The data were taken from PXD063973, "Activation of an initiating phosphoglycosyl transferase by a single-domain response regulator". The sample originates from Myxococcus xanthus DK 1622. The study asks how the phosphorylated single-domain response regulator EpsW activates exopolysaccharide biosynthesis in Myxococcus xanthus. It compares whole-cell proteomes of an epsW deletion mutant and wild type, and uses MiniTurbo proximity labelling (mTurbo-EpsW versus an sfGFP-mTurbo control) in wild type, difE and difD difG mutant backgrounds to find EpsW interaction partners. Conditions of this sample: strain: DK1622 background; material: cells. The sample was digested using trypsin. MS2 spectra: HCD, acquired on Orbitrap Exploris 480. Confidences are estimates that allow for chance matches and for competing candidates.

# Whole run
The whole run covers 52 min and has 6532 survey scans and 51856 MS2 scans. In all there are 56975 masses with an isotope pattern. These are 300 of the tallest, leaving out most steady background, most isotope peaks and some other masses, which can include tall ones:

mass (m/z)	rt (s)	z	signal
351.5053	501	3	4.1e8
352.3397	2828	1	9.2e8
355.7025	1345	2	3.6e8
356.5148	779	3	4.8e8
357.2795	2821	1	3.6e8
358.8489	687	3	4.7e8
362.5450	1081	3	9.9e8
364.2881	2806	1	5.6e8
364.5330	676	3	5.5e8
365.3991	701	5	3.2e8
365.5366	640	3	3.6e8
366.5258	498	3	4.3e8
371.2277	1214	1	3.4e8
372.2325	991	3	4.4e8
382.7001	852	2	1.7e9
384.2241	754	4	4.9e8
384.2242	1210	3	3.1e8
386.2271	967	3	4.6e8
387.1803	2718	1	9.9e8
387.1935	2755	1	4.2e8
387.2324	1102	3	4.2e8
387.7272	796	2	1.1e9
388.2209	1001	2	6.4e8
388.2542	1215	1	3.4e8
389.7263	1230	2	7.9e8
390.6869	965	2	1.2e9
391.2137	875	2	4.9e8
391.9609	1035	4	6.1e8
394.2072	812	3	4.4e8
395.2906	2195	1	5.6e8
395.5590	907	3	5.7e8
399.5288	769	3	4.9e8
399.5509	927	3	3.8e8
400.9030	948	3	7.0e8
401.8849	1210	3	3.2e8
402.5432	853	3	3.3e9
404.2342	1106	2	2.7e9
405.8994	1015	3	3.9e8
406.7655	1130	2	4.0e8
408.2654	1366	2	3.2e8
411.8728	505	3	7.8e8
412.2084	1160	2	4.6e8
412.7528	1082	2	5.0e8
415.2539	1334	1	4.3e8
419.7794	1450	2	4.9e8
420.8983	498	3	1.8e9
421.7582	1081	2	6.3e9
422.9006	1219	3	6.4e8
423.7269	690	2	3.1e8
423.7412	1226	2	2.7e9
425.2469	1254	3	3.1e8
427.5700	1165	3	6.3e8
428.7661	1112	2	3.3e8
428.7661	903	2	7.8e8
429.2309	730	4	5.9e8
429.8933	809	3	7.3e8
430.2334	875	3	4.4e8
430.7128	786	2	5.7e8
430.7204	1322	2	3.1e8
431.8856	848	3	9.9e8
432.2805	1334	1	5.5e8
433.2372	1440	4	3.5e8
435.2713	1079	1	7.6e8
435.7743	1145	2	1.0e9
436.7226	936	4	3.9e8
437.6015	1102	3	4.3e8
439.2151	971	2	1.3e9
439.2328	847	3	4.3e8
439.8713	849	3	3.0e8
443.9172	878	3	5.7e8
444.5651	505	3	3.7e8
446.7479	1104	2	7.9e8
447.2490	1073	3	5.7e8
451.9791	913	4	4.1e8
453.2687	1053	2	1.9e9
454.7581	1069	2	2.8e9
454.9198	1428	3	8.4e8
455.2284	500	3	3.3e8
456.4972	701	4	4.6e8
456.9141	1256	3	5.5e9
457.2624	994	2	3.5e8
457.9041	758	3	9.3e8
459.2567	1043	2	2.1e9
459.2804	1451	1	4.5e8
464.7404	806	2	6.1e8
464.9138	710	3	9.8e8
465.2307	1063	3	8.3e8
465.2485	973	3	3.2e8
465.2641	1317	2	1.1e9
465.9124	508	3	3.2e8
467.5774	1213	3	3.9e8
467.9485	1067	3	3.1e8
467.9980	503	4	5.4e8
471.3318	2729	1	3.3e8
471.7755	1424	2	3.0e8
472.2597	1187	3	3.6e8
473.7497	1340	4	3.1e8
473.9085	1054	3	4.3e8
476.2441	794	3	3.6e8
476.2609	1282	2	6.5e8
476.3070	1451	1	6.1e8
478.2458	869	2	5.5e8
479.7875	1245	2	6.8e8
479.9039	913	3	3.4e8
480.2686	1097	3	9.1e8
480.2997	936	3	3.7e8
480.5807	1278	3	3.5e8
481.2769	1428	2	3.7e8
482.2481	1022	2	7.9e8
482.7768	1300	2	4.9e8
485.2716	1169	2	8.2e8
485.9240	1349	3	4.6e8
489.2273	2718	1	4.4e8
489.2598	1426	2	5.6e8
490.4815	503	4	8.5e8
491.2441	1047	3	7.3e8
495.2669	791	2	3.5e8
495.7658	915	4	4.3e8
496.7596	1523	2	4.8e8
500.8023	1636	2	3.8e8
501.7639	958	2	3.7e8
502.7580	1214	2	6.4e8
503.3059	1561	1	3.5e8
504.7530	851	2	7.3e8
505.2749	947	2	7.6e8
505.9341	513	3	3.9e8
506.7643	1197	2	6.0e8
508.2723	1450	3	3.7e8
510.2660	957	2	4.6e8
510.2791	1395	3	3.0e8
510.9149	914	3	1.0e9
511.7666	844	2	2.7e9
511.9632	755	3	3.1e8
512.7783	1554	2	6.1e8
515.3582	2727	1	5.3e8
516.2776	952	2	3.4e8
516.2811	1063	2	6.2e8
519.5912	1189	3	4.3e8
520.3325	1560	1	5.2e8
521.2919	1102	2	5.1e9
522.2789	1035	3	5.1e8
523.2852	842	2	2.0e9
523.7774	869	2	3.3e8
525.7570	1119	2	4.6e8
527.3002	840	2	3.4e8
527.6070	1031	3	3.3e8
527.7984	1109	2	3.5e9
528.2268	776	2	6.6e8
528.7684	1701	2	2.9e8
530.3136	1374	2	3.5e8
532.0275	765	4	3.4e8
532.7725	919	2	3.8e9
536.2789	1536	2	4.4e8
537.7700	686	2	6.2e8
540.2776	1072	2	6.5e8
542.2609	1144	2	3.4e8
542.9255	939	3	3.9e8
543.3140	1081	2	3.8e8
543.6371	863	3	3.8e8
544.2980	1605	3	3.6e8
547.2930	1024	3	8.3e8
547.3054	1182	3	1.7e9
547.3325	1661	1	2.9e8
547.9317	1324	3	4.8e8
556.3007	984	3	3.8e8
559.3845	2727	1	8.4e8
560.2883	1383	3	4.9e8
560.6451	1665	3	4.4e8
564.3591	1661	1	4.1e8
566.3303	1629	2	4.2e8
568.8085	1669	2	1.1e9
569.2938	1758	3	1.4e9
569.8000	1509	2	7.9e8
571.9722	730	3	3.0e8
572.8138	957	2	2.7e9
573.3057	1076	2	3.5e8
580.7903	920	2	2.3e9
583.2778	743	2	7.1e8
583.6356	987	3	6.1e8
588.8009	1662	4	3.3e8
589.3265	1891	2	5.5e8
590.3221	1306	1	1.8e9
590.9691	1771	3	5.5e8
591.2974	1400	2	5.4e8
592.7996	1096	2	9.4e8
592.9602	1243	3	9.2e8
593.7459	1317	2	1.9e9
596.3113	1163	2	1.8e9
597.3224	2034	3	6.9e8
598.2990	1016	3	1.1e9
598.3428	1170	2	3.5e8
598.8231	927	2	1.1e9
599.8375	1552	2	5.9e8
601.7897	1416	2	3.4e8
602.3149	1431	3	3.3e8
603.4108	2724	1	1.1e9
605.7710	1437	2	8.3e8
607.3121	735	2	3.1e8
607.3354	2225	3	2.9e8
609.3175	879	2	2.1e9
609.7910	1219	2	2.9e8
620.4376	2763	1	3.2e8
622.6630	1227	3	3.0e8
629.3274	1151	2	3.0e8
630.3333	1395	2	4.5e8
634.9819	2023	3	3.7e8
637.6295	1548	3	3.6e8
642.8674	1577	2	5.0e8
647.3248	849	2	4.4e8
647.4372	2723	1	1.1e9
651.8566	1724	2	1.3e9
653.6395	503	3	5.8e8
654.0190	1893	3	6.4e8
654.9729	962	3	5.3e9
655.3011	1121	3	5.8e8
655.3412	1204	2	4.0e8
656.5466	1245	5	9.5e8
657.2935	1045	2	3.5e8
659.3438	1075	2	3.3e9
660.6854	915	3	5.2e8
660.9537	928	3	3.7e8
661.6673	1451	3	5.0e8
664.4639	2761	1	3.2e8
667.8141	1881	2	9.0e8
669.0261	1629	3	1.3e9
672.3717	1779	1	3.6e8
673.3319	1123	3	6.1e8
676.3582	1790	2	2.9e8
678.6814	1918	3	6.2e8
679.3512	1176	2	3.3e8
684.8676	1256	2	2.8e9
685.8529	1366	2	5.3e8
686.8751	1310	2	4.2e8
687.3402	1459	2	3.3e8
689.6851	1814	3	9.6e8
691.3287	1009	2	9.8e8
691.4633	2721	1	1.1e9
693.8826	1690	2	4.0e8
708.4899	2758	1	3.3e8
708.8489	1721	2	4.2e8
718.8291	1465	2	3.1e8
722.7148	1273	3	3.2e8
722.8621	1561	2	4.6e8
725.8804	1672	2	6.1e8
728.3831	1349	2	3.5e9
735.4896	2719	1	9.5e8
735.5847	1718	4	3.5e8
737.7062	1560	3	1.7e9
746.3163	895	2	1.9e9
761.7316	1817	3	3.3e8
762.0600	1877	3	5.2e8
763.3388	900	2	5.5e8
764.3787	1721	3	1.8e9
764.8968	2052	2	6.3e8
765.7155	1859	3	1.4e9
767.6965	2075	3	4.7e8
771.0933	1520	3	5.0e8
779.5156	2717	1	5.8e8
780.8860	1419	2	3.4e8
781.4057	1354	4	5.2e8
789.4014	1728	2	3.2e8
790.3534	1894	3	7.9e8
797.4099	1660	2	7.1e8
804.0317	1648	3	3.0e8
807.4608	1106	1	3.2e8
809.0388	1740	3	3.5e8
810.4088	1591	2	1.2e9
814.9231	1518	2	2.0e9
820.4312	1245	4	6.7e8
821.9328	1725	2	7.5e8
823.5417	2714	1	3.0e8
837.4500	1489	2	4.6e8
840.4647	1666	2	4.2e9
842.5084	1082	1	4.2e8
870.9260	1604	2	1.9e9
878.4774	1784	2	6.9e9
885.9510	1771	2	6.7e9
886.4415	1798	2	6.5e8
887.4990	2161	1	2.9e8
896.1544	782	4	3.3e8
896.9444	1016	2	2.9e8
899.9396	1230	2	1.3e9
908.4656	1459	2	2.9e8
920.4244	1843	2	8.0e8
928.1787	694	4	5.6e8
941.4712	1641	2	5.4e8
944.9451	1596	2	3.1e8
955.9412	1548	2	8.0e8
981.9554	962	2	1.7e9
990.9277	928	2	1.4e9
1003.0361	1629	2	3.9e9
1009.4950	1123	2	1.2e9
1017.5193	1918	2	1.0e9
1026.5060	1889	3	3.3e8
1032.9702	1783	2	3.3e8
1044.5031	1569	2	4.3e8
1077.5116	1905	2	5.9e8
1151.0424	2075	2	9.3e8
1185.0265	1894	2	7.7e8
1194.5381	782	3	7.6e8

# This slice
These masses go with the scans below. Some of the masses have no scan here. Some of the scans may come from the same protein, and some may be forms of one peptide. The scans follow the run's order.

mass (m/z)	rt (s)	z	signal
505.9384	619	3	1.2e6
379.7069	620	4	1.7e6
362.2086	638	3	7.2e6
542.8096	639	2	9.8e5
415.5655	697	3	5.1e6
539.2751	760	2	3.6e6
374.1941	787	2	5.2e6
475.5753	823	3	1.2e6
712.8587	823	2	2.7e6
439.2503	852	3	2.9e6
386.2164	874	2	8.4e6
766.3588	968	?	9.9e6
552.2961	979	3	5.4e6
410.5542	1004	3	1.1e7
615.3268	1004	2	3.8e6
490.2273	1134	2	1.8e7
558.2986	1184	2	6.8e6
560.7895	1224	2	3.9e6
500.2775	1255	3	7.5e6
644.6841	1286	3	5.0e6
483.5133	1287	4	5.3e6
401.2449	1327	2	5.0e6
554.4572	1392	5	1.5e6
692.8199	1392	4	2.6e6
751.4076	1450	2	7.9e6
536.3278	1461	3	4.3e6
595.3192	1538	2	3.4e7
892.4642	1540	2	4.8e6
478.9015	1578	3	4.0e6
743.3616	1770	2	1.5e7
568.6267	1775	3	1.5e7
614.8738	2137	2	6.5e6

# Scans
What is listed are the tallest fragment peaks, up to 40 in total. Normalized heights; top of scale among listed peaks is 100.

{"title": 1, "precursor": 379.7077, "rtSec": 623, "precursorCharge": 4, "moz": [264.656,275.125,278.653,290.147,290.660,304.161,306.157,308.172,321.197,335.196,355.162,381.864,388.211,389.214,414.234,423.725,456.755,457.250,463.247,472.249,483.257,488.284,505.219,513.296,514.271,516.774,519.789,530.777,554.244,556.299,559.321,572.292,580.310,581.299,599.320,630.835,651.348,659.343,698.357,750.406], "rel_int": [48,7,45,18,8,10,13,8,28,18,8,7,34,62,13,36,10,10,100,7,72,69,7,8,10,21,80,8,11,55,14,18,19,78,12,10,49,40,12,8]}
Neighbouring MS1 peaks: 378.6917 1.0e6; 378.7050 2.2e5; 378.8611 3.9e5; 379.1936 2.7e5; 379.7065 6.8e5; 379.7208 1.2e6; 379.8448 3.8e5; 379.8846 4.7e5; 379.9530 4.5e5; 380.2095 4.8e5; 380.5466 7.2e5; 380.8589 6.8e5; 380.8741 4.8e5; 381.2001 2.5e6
Candidates:
1) VVGVETERVEKDR (prob. 0.90)
Assignments: 290.15 y(2); 516.77 y(8) 2+; 581.30 y(9) 2+; 630.84 y(10) 2+; 659.34 y(11) 2+; 457.25 y(7)-H2O 2+; 572.29 y(9)-H2O 2+
Likely interfering peptide: KPAADPAVVDR (3+, m/z 380.21): 389.21 y(3); 483.26 b(5); 488.28 y(4); 559.32 y(5); 580.31 b(6); 651.35 b(7)

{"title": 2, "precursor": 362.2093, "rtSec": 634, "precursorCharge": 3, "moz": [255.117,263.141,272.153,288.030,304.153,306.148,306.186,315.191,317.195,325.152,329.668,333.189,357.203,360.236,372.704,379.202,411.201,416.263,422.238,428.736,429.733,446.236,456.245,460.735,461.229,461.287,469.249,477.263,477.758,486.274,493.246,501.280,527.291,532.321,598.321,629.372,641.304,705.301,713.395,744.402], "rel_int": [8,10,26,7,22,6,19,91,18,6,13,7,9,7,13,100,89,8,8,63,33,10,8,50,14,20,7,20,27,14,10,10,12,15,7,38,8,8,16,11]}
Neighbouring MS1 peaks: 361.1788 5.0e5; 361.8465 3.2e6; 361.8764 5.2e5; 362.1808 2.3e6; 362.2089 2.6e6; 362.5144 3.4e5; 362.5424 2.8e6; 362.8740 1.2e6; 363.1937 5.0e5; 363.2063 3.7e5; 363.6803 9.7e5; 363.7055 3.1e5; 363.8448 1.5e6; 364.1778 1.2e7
Candidates:
1) LQVDPATGRK (prob. 0.99)
Assignments: 360.24 y(3); 461.29 y(4); 532.32 y(5); 629.37 y(6); 315.19 y(6) 2+; 744.40 y(7); 372.70 y(7) 2+; 422.24 y(8) 2+; 486.27 y(9) 2+; 456.25 b(4); 306.19 y(6)-H2O 2+; 477.26 y(9)-H2O 2+; 477.76 y(9)-NH3 2+

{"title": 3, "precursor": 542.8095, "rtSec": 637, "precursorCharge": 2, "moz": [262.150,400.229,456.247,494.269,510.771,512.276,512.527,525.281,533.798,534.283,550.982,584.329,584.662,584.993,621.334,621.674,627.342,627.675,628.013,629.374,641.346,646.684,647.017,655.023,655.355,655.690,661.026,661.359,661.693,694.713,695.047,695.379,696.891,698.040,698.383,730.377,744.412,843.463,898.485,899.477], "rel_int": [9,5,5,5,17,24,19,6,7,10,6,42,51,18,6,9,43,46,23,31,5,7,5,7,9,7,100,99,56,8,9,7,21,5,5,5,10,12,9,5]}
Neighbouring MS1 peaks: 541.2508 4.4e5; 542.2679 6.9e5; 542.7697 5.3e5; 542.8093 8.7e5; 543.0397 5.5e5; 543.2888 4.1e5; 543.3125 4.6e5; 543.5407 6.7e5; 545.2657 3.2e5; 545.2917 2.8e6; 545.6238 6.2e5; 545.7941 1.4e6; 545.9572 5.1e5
Same neutral mass as scan 2, at another charge and at about the same time. Shared peaks include that scan's b(4), y(6) and y(7).
Candidates:
1) LQVDPATGRK (prob. 0.90)
Assignments: 629.37 y(6); 744.41 y(7); 843.46 y(8); 456.25 b(4); 533.80 parent-H2O 2+

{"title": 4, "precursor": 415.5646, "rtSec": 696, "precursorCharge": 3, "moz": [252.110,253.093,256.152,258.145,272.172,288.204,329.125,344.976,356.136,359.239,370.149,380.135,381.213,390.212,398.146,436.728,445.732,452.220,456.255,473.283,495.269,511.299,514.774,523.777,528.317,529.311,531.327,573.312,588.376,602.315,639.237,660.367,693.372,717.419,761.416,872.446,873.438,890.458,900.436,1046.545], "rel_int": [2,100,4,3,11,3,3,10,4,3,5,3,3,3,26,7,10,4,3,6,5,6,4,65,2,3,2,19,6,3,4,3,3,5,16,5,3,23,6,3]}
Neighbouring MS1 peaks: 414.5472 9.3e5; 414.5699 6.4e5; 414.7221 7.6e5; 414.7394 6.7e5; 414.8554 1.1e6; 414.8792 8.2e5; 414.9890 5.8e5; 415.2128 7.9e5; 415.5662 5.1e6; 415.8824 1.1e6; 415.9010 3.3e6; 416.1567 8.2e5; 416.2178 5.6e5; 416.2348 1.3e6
Compared with scan 1, the neutral mass is about 271.13 Da lighter. Moved by the same mass, divided by the ion's charge: that scan's y(8) 2+ to 381.21 (y(6) 2+ here), y(9) 2+ to 445.73 (y(7) 2+ here), y(10) 2+ to 495.27 (y(8) 2+ here), y(11) 2+ to 523.78 (y(9) 2+ here).
Candidates:
1) VVGVETERVEK (prob. 0.99)
Assignments: 531.33 y(4); 660.37 y(5); 761.42 y(6); 381.21 y(6) 2+; 890.46 y(7); 445.73 y(7) 2+; 495.27 y(8) 2+; 1046.55 y(9); 523.78 y(9) 2+; 573.31 y(10) 2+; 258.15 y(2)-H2O; 872.45 y(7)-H2O; 873.44 y(7)-NH3; 436.73 y(7)-H2O 2+; 514.77 y(9)-H2O 2+

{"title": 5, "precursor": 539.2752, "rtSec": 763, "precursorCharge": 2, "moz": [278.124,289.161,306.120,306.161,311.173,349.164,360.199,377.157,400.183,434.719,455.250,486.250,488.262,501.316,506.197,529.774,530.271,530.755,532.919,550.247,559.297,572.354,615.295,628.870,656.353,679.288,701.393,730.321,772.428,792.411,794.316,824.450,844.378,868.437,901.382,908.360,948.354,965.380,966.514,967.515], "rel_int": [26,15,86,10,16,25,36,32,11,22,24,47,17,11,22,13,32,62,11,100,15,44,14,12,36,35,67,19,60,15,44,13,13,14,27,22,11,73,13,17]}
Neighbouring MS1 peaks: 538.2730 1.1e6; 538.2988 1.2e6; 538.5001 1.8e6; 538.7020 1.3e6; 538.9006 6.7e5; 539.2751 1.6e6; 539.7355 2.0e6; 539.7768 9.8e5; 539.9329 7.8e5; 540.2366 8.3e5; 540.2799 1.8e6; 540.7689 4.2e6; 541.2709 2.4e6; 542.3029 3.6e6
Candidates:
1) [Gln->pyro-Glu]-QGHAEANIVR (prob. 0.99)
Assignments: 501.32 y(4); 572.35 y(5); 701.39 y(6); 772.43 y(7); 455.25 y(8) 2+; 966.51 y(9); 306.12 b(3); 377.16 b(4); 506.20 b(5); 278.12 a(3); 349.16 a(4); 530.27 parent-H2O 2+; 530.76 parent-NH3 2+
Likely interfering peptide: LGNDEPM[Oxidation]MR (2+, m/z 539.74): 306.16 y(2); 400.18 b(4); 550.25 y(4); 679.29 y(5); 794.32 y(6); 908.36 y(7); 965.38 y(8)

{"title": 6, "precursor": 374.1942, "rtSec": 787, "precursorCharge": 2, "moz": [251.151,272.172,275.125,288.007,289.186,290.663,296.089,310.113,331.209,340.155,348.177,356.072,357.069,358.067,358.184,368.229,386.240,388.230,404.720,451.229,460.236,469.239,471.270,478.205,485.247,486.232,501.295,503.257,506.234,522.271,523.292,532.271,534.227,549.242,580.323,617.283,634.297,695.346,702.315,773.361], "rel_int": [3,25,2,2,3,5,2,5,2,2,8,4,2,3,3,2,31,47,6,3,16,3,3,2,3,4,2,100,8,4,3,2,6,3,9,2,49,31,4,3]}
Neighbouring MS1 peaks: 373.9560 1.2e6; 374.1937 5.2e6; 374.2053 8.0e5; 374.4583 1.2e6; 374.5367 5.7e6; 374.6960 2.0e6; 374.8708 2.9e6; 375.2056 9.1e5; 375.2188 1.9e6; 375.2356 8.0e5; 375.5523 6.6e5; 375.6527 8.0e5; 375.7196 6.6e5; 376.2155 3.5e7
Candidates:
1) LMDGVGR (prob. 0.90)
Assignments: 331.21 y(3); 388.23 y(4); 503.26 y(5); 634.30 y(6); 485.25 y(5)-H2O; 486.23 y(5)-NH3; 617.28 y(6)-NH3
Likely interfering peptide: ALEIDGHPAAK (3+, m/z 374.54): 289.19 y(3); 386.24 y(4); 580.32 y(6); 695.35 y(7)

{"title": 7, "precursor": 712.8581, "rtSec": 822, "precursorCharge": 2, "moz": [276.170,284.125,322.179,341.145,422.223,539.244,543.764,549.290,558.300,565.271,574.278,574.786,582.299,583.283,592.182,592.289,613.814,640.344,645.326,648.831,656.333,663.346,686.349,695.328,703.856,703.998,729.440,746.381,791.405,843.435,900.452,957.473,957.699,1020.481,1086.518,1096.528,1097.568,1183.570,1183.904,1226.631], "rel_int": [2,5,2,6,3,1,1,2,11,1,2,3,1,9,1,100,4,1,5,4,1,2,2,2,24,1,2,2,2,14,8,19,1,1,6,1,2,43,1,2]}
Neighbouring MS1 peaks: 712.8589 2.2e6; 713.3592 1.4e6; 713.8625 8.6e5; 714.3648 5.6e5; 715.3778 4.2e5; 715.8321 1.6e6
Candidates:
1) QLPEGGPTSPANTR (prob. 0.99)
Assignments: 276.17 y(2); 558.30 y(5); 645.33 y(6); 746.38 y(7); 843.44 y(8); 422.22 y(8) 2+; 900.45 y(9); 957.47 y(10); 1086.52 y(11); 543.76 y(11) 2+; 1183.57 y(12); 592.29 y(12) 2+; 648.83 y(13) 2+; 583.28 y(12)-H2O 2+; 322.18 b(3)-NH3; 565.27 b(6)-NH3; 703.86 parent-H2O 2+; 284.13 internal PEG; 341.15 internal PEGG; 539.24 internal PEGGPT

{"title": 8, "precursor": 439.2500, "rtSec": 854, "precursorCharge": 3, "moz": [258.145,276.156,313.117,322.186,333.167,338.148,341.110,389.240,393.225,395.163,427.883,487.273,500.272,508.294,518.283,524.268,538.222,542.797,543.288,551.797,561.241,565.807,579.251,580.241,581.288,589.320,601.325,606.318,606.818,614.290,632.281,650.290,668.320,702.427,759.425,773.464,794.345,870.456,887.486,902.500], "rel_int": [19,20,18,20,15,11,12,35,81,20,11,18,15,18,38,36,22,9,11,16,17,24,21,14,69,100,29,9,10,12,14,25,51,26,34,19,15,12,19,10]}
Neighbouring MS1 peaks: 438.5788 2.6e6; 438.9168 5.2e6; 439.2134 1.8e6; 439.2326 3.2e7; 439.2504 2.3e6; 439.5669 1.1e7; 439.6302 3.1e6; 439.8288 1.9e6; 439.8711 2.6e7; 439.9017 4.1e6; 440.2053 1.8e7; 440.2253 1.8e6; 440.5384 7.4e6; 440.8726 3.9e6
Candidates:
1) VLEAEASAIQKR selected as M+1 (prob. 0.80)
Assignments: 702.43 y(6); 773.46 y(7); 902.50 y(8); 487.27 y(9) 2+; 551.80 y(10) 2+; 542.80 y(10)-H2O 2+; 543.29 y(10)-NH3 2+; 524.27 b(5)-H2O

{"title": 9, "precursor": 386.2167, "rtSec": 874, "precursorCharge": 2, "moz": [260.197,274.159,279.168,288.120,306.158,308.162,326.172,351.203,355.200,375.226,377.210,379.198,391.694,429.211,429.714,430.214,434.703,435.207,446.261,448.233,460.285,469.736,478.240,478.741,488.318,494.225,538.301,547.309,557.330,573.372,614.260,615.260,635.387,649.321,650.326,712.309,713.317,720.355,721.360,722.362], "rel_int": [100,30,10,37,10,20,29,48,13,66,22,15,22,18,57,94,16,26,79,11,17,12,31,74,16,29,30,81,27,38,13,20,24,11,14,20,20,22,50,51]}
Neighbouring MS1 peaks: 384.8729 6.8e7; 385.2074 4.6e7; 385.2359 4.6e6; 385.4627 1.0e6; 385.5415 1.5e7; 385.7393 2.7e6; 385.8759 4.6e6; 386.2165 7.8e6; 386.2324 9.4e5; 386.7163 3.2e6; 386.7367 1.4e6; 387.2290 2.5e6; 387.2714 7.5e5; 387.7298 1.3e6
Candidates:
1) DLPADLK (prob. 0.25)
Assignments: 260.20 y(2); 375.23 y(3); 446.26 y(4); 326.17 b(3); 308.16 b(3)-H2O; 379.20 b(4)-H2O; 494.23 b(5)-H2O; 377.21 parent-H2O 2+

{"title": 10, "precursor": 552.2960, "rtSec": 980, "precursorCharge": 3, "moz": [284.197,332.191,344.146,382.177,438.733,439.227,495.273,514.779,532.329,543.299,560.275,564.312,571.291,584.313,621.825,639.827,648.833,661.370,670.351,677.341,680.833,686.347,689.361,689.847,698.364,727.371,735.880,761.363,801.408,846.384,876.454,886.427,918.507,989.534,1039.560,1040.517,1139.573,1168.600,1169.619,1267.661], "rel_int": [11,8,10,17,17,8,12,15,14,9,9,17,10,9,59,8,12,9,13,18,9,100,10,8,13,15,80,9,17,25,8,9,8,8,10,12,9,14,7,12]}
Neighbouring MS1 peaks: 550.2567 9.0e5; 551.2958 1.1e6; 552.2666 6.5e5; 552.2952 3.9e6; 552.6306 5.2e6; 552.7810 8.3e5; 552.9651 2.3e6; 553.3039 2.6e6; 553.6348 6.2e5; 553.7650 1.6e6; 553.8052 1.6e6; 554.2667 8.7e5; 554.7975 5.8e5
Candidates:
1) ALVEDVARPGTVDKQG (prob. 0.99)
Assignments: 332.19 y(3); 801.41 y(8); 514.78 y(10) 2+; 564.31 y(11) 2+; 621.83 y(12) 2+; 686.35 y(13) 2+; 735.88 y(14) 2+; 284.20 b(3); 677.34 y(13)-H2O 2+; 727.37 y(14)-NH3 2+; 344.15 internal VED

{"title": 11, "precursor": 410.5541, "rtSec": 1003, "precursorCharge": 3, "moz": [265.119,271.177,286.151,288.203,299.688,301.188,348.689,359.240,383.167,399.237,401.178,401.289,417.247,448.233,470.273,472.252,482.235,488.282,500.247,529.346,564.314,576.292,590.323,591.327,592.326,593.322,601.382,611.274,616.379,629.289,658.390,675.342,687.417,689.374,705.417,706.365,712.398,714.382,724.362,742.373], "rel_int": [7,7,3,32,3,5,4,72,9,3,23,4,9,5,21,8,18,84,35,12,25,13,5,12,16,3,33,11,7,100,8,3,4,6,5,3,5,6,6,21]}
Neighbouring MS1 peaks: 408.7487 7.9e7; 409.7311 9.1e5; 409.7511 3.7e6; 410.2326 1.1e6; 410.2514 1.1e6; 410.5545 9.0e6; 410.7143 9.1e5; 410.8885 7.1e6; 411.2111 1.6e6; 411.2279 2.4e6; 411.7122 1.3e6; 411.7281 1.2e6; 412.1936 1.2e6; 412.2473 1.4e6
Candidates:
1) ERDVELEAIR (prob. 0.99)
Assignments: 288.20 y(2); 359.24 y(3); 488.28 y(4); 301.19 y(5) 2+; 286.15 b(2); 401.18 b(3); 500.25 b(4); 629.29 b(5); 742.37 b(6); 271.18 y(2)-NH3; 470.27 y(4)-H2O; 712.40 y(6)-H2O; 383.17 b(3)-H2O; 482.24 b(4)-H2O; 611.27 b(5)-H2O; 724.36 b(6)-H2O; 472.25 a(4); 714.38 a(6)

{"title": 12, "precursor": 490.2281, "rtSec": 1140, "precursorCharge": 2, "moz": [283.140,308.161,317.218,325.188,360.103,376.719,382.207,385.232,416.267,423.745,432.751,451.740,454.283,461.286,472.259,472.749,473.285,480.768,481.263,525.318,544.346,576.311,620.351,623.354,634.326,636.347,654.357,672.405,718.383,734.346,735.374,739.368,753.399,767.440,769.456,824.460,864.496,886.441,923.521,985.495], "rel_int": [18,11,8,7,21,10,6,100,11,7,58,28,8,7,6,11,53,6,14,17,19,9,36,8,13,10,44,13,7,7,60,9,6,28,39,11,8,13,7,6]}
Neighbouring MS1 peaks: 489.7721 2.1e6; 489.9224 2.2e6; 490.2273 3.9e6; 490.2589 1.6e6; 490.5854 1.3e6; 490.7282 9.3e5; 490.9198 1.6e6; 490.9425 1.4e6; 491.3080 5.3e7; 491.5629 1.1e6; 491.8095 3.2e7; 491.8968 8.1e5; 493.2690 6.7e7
Candidates:
1) DEDFGGLAR (prob. 0.99)
Assignments: 416.27 y(4); 473.29 y(5); 620.35 y(6); 735.37 y(7); 360.10 b(3)

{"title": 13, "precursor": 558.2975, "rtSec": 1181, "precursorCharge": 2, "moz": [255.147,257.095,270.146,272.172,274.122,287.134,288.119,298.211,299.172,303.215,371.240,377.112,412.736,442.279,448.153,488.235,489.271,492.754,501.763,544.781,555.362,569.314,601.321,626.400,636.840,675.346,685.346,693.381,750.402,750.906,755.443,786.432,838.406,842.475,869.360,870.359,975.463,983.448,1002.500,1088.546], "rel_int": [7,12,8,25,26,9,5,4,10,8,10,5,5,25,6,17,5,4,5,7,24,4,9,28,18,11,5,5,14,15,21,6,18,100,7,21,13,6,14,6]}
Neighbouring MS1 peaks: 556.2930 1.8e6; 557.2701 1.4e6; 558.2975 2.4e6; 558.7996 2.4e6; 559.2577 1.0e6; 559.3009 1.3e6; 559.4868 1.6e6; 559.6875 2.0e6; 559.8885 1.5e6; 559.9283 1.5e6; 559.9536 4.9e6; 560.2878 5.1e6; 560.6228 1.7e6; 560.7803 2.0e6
Candidates:
1) LC[Carbamidomethyl]SEALAVPR (prob. 0.99)
Assignments: 272.17 y(2); 371.24 y(3); 442.28 y(4); 555.36 y(5); 626.40 y(6); 755.44 y(7); 842.48 y(8); 1002.50 y(9); 274.12 b(2); 255.15 y(2)-NH3; 412.74 y(8)-H2O 2+; 492.75 y(9)-H2O 2+; 288.12 internal SEA; 377.11 internal C[Carbamidomethyl]SE; 448.15 internal C[Carbamidomethyl]SEA
Likely interfering peptide: TANIALLHYADGEKR (3+, m/z 557.97): 287.13 b(3); 303.22 y(2); 675.35 y(6); 838.41 y(7); 975.46 y(8); 1088.55 y(9)

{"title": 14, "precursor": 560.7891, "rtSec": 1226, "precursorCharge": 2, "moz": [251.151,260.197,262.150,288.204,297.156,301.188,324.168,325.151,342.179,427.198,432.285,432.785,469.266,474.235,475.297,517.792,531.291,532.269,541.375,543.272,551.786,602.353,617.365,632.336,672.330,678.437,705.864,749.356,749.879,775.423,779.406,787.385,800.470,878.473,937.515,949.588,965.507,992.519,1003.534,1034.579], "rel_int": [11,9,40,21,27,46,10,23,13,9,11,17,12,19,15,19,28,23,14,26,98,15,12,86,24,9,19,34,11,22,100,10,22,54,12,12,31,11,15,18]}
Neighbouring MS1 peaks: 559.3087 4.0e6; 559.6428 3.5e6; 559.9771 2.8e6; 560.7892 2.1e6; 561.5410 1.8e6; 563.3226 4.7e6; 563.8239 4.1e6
Candidates:
1) QNVFTNELR (prob. 0.99)
Assignments: 288.20 y(2); 531.29 y(4); 632.34 y(5); 779.41 y(6); 878.47 y(7); 992.52 y(8); 342.18 b(3); 324.17 b(3)-H2O; 325.15 b(3)-NH3; 551.79 parent-H2O 2+

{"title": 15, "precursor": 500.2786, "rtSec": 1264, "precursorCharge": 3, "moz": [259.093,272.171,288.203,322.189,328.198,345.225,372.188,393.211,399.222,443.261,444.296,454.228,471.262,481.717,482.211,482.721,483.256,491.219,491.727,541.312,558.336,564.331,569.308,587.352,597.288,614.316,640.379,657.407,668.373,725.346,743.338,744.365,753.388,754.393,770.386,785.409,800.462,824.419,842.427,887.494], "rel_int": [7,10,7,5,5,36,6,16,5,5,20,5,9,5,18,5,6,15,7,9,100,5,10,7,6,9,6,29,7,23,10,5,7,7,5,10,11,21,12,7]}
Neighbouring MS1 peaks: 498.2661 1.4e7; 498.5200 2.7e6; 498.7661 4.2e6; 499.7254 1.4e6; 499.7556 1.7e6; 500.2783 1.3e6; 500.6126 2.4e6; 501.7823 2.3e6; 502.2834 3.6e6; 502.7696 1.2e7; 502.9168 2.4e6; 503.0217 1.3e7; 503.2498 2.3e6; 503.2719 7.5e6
Candidates:
1) EEIKDQVVNVIGR (prob. 0.99)
Assignments: 345.23 y(3); 444.30 y(4); 558.34 y(5); 657.41 y(6); 564.33 y(10) 2+; 259.09 b(2); 842.43 b(7); 328.20 y(3)-NH3; 541.31 y(5)-NH3; 640.38 y(6)-NH3; 597.29 b(5)-H2O; 725.35 b(6)-H2O; 824.42 b(7)-H2O; 372.19 internal KDQ

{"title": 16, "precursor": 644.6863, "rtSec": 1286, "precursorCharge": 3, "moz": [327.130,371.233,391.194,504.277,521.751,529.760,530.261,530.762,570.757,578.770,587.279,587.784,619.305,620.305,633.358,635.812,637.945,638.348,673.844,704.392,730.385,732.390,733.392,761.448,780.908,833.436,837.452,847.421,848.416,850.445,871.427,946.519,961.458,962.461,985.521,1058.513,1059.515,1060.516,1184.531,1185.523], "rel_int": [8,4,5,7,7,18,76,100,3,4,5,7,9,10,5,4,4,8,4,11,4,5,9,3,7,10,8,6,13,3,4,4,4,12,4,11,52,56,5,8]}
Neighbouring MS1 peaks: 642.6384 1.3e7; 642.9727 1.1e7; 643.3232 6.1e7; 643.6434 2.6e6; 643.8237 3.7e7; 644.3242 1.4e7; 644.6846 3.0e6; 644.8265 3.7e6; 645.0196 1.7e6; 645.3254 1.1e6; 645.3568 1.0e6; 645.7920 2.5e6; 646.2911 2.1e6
Candidates:
1) EKLTLAEAELEAADKTAK selected as M+1 (prob. 0.90)
Assignments: 633.36 y(6); 704.39 y(7); 833.44 y(8); 946.52 y(9); 673.84 y(13) 2+; 730.39 y(14) 2+; 780.91 y(15) 2+; 837.45 y(16) 2+; 371.23 b(3); 985.52 b(9); 638.35 parent-H2O 3+

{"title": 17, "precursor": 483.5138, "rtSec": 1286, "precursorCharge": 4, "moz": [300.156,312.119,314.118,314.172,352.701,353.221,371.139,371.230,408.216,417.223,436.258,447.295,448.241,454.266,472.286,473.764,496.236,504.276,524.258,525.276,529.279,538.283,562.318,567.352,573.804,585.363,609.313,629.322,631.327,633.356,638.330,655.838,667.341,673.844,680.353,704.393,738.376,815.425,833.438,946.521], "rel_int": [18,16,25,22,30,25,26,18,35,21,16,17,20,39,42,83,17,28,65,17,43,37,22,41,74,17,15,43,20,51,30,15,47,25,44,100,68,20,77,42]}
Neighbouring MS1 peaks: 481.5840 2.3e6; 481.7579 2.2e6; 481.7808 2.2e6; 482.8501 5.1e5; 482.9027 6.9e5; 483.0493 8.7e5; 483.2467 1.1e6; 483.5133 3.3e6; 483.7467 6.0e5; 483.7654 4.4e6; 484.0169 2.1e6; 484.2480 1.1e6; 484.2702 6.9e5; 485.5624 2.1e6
Candidates:
1) EKLTLAEAELEAADKTAK (prob. 0.99)
Assignments: 447.30 y(4); 562.32 y(5); 633.36 y(6); 704.39 y(7); 352.70 y(7) 2+; 833.44 y(8); 417.22 y(8) 2+; 946.52 y(9); 473.76 y(9) 2+; 538.28 y(10) 2+; 573.80 y(11) 2+; 638.33 y(12) 2+; 673.84 y(13) 2+; 371.23 b(3); 585.36 b(5); 815.43 y(8)-H2O; 408.22 y(8)-H2O 2+; 529.28 y(10)-H2O 2+; 629.32 y(12)-H2O 2+; 353.22 b(3)-H2O; 454.27 b(4)-H2O; 567.35 b(5)-H2O; 314.17 internal LAE

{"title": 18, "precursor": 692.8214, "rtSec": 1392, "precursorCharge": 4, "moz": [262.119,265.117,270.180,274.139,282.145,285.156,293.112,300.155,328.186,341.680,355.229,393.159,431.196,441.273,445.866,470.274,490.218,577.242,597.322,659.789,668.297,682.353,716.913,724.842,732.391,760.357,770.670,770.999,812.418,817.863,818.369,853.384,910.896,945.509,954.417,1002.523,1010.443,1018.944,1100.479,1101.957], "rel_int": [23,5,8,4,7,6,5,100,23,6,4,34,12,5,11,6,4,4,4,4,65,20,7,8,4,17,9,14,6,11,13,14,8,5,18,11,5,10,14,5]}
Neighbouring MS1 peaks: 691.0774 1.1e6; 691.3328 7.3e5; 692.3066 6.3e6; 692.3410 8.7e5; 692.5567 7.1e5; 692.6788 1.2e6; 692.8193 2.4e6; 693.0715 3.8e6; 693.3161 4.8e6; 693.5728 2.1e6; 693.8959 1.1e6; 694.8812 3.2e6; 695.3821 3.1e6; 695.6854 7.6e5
Candidates:
1) DVIIQYESDADALPMEHEDEHRR (prob. 0.99)
Assignments: 597.32 y(4); 668.30 y(10) 2+; 445.87 y(10) 3+; 724.84 y(11) 2+; 760.36 y(12) 2+; 817.86 y(13) 2+; 853.38 y(14) 2+; 910.90 y(15) 2+; 954.42 y(16) 2+; 1018.94 y(17) 2+; 1100.48 y(18) 2+; 328.19 b(3); 441.27 b(4); 732.39 b(6); 659.79 y(10)-NH3 2+; 1010.44 y(17)-NH3 2+; 265.12 internal YE-CO; 293.11 internal YE; 300.16 internal DAL; 818.37 y(13) 2+ isotope

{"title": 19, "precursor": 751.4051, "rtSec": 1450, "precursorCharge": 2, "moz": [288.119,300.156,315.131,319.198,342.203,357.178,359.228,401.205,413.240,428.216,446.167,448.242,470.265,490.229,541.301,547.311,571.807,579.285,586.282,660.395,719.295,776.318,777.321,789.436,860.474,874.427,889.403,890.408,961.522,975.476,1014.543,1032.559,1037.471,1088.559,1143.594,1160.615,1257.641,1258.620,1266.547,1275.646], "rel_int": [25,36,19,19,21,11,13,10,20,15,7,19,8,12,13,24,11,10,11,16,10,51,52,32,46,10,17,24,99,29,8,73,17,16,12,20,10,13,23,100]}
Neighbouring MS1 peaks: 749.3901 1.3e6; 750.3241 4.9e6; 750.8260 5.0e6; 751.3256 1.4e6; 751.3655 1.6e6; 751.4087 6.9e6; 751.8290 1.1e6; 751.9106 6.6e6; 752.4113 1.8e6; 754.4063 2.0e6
Candidates:
1) DALLITAEAQAQEK selected as M+1 (prob. 0.75)
Assignments: 874.43 y(8); 975.48 y(9); 1088.56 y(10); 300.16 b(3); 413.24 b(4); 586.28 y(5)-NH3

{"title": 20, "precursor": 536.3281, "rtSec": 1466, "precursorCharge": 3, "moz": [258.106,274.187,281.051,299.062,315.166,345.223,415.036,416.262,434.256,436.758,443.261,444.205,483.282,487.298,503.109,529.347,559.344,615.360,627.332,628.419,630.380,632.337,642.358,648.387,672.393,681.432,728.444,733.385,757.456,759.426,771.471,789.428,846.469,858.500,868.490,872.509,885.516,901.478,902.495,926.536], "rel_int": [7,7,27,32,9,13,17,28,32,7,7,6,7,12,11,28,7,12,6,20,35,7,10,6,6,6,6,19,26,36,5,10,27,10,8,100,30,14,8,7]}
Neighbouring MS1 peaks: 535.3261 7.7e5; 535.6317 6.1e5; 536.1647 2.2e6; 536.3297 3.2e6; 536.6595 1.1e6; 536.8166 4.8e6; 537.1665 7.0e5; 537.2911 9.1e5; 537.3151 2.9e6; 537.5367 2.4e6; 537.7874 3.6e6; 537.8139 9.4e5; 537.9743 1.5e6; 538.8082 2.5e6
Candidates:
1) KLPTLQPTLQAGALR (prob. 0.90)
Assignments: 416.26 y(4); 487.30 y(5); 615.36 y(6); 728.44 y(7); 926.54 y(9); 681.43 b(6)

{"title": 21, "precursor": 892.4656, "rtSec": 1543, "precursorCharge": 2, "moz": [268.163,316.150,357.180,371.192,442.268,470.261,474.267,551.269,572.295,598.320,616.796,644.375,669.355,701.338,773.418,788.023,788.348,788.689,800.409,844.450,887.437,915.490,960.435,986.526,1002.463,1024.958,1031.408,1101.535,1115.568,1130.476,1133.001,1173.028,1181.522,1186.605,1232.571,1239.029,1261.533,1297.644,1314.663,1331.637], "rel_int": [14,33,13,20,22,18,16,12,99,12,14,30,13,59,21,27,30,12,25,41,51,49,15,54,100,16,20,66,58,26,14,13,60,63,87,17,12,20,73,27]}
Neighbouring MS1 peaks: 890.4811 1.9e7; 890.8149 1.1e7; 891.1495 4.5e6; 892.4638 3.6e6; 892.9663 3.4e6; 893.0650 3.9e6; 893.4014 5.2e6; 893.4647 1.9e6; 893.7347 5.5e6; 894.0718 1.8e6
Candidates:
1) LAEGVQAEAAAEGLAEVR (prob. 0.99)
Assignments: 474.27 y(4); 644.38 y(6); 773.42 y(7); 844.45 y(8); 915.49 y(9); 986.53 y(10); 1115.57 y(11); 1186.61 y(12); 1314.66 y(13); 800.41 y(16) 2+; 371.19 b(4); 470.26 b(5); 598.32 b(6); 669.36 b(7); 1297.64 y(13)-NH3; 442.27 a(5); 357.18 internal AEGV
Likely interfering peptide: SLDPSEENSGGC[Carbamidomethyl]LVMVDSVEPYHR (3+, m/z 893.07): 316.15 b(3); 572.30 y(4); 701.34 y(5); 887.44 y(7); 1002.46 y(8); 1101.54 y(9); 1232.57 y(10); 1331.64 y(11)

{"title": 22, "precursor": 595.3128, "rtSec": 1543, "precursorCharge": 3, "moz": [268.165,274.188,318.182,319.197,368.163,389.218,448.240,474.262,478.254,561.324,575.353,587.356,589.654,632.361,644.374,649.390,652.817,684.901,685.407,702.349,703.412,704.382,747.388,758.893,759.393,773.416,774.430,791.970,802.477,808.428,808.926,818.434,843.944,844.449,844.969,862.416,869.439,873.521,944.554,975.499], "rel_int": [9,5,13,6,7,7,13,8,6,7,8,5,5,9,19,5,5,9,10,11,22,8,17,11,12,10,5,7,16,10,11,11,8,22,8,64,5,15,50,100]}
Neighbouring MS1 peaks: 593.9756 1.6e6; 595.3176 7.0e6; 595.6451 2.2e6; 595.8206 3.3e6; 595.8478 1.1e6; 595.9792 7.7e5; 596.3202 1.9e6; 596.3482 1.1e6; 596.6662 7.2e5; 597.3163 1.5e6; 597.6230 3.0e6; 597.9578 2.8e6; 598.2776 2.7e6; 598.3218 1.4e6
The same neutral mass as scan 21, at another charge and at about the same time. The peaks in common include scan 21's y(4), y(6), y(7) and y(8).
Candidates:
1) LAEGVQAEAAAEGLAEVR (prob. 0.90)
Assignments: 274.19 y(2); 474.26 y(4); 587.36 y(5); 644.37 y(6); 773.42 y(7); 844.45 y(8); 869.44 b(9)
Likely interfering peptide: FVAAVQTLVSR (2+, m/z 595.85): 318.18 b(3); 389.22 b(4); 575.35 y(5); 703.41 y(6); 802.48 y(7); 873.52 y(8); 944.55 y(9)

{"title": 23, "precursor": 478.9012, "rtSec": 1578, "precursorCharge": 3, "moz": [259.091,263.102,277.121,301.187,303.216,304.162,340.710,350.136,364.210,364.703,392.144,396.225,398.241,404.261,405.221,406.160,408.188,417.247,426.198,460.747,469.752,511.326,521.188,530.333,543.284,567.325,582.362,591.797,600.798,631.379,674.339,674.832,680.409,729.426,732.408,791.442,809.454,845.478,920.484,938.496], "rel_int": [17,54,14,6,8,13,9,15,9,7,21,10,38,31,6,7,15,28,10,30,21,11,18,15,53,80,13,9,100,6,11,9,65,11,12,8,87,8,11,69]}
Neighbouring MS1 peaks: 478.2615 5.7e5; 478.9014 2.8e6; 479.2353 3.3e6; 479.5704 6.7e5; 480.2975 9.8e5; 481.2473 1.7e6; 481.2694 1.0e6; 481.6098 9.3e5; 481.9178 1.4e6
Candidates:
1) SFDFEELYTKR (prob. 0.99)
Assignments: 303.22 y(2); 404.26 y(3); 567.33 y(4); 680.41 y(5); 340.71 y(5) 2+; 809.45 y(6); 938.50 y(7); 469.75 y(7) 2+; 543.28 y(8) 2+; 600.80 y(9) 2+; 674.34 y(10) 2+; 350.14 b(3); 791.44 y(6)-H2O; 396.23 y(6)-H2O 2+; 920.48 y(7)-H2O; 460.75 y(7)-H2O 2+; 591.80 y(9)-H2O 2+; 259.09 internal EE; 263.10 internal FD; 277.12 internal FE; 392.14 internal DFE; 406.16 internal FEE; 521.19 internal DFEE

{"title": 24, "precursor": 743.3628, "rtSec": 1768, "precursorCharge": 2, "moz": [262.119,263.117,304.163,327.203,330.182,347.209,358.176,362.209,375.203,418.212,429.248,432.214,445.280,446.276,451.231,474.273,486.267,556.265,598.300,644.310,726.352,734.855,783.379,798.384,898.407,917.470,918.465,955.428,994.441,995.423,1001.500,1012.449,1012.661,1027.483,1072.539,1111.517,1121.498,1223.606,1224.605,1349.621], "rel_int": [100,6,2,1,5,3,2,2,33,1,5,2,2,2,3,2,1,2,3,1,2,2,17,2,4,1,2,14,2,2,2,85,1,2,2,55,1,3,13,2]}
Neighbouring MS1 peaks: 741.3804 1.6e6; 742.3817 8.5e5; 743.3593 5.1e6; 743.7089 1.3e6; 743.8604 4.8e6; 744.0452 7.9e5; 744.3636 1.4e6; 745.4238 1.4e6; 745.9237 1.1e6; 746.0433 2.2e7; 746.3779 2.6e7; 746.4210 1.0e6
Candidates:
1) FNIVGGDGQFFER (prob. 0.99)
Assignments: 304.16 y(2); 451.23 y(3); 598.30 y(4); 726.35 y(5); 783.38 y(6); 898.41 y(7); 955.43 y(8); 1012.45 y(9); 1111.52 y(10); 556.27 y(10) 2+; 1224.61 y(11); 262.12 b(2); 375.20 b(3); 474.27 b(4); 994.44 y(9)-H2O; 995.42 y(9)-NH3; 358.18 b(3)-NH3; 347.21 a(3); 446.28 a(4); 734.86 parent-NH3 2+; 327.20 internal NIV

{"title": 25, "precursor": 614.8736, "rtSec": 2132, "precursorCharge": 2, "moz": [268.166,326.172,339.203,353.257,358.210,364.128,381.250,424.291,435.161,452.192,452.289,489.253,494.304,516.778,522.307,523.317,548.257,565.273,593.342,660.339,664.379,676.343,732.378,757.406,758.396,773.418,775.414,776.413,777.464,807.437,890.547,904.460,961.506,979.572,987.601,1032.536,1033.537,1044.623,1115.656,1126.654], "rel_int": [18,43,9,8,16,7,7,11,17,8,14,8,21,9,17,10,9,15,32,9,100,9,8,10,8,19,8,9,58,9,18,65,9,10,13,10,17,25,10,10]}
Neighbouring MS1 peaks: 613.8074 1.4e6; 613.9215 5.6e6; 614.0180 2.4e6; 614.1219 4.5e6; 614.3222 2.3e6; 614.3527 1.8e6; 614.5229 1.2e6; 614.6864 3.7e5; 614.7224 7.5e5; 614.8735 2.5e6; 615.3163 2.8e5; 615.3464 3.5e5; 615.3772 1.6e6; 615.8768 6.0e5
Candidates:
1) LAGPLLAAFTVR (prob. 0.99)
Assignments: 522.31 y(4); 593.34 y(5); 664.38 y(6); 777.46 y(7); 890.55 y(8); 987.60 y(9); 494.30 y(9) 2+; 1044.62 y(10); 1115.66 y(11); 339.20 b(4); 452.29 b(5); 358.21 y(3)-NH3; 424.29 a(5); 268.17 internal GPL; 381.25 internal GPLL
Likely interfering peptide: QHDALLGAEDPKLSEMALLASVVHTYQK (5+, m/z 613.72): 452.19 b(4); 565.27 b(5); 676.34 y(5); 775.41 y(6); 961.51 y(8)

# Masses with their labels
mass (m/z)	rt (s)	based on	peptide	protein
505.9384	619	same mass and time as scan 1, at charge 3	VVGVETERVEKDR	Inner membrane protein YqiK (Q1D6G2)
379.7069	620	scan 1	VVGVETERVEKDR	Inner membrane protein YqiK (Q1D6G2)
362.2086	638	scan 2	LQVDPATGRK	FtsH ternary system domain-containing protein (Q1D8B5)
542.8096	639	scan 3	LQVDPATGRK	FtsH ternary system domain-containing protein (Q1D8B5)
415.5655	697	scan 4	VVGVETERVEK	Inner membrane protein YqiK (Q1D6G2)
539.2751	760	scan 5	[Gln->pyro-Glu]-QGHAEANIVR	Inner membrane protein YqiK (Q1D6G2)
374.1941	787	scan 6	LMDGVGR	Inner membrane protein YqiK (Q1D6G2)
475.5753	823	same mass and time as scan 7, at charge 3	QLPEGGPTSPANTR	Uncharacterized protein (Q1D648)
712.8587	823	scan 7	QLPEGGPTSPANTR	Uncharacterized protein (Q1D648)
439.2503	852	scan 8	VLEAEASAIQKR selected as M+1 (uncertain)	Inner membrane protein YqiK (Q1D6G2), if the peptide is right
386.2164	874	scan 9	DLPADLK (only a guess)	Inner membrane protein YqiK (Q1D6G2), if the peptide is right
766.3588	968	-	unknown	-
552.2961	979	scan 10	ALVEDVARPGTVDKQG	Inner membrane protein YqiK (Q1D6G2)
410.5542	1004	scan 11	ERDVELEAIR	Inner membrane protein YqiK (Q1D6G2)
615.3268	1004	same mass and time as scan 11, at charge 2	ERDVELEAIR	Inner membrane protein YqiK (Q1D6G2)
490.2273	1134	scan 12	DEDFGGLAR	Uncharacterized protein (Q1D648)
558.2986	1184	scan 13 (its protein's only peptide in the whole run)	LC[Carbamidomethyl]SEALAVPR	Uncharacterized protein (Q1D9M2) (rests on one peptide)
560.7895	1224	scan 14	QNVFTNELR	Inner membrane protein YqiK (Q1D6G2)
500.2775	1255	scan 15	EEIKDQVVNVIGR	Inner membrane protein YqiK (Q1D6G2)
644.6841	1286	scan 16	EKLTLAEAELEAADKTAK selected as M+1	Inner membrane protein YqiK (Q1D6G2)
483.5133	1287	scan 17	EKLTLAEAELEAADKTAK	Inner membrane protein YqiK (Q1D6G2)
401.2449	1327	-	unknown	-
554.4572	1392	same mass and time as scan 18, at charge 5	DVIIQYESDADALPMEHEDEHRR	FtsH ternary system domain-containing protein (Q1D8B5)
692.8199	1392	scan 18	DVIIQYESDADALPMEHEDEHRR	FtsH ternary system domain-containing protein (Q1D8B5)
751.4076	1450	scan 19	DALLITAEAQAQEK selected as M+1 (uncertain)	Inner membrane protein YqiK (Q1D6G2), if the peptide is right
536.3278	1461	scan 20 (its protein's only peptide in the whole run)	KLPTLQPTLQAGALR	TIGR02270 family protein (Q1DG97) (rests on one peptide)
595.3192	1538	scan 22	LAEGVQAEAAAEGLAEVR	Inner membrane protein YqiK (Q1D6G2)
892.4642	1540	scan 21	LAEGVQAEAAAEGLAEVR	Inner membrane protein YqiK (Q1D6G2)
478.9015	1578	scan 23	SFDFEELYTKR	Inner membrane protein YqiK (Q1D6G2)
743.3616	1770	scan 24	FNIVGGDGQFFER	Inner membrane protein YqiK (Q1D6G2)
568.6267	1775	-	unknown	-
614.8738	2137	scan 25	LAGPLLAAFTVR	Uncharacterized protein (Q1D648)

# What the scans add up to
- Scans 1, 4, 5, 6, 10, 11, 14, 15, 16, 17, 21, 22, 23 and 24: 12 peptides of Inner membrane protein YqiK (MXAN_3571, Q1D6G2). These scans cover residues 145-168, 212-220, 310-322, 420-437, 442-459, 489-498, 568-574, 586-595, 617-629 and 707-722 of its 722 residues. Scans 8, 9 and 19 may belong here too.
- Scans 2, 3 and 18: 2 peptides of FtsH ternary system domain-containing protein (MXAN_2897, Q1D8B5). These scans cover residues 8-40 of its 88 residues.
- Scans 7, 12 and 25: 3 peptides of Uncharacterized protein (MXAN_3688, Q1D648). These scans cover residues 32-40 and 91-116 of its 118 residues.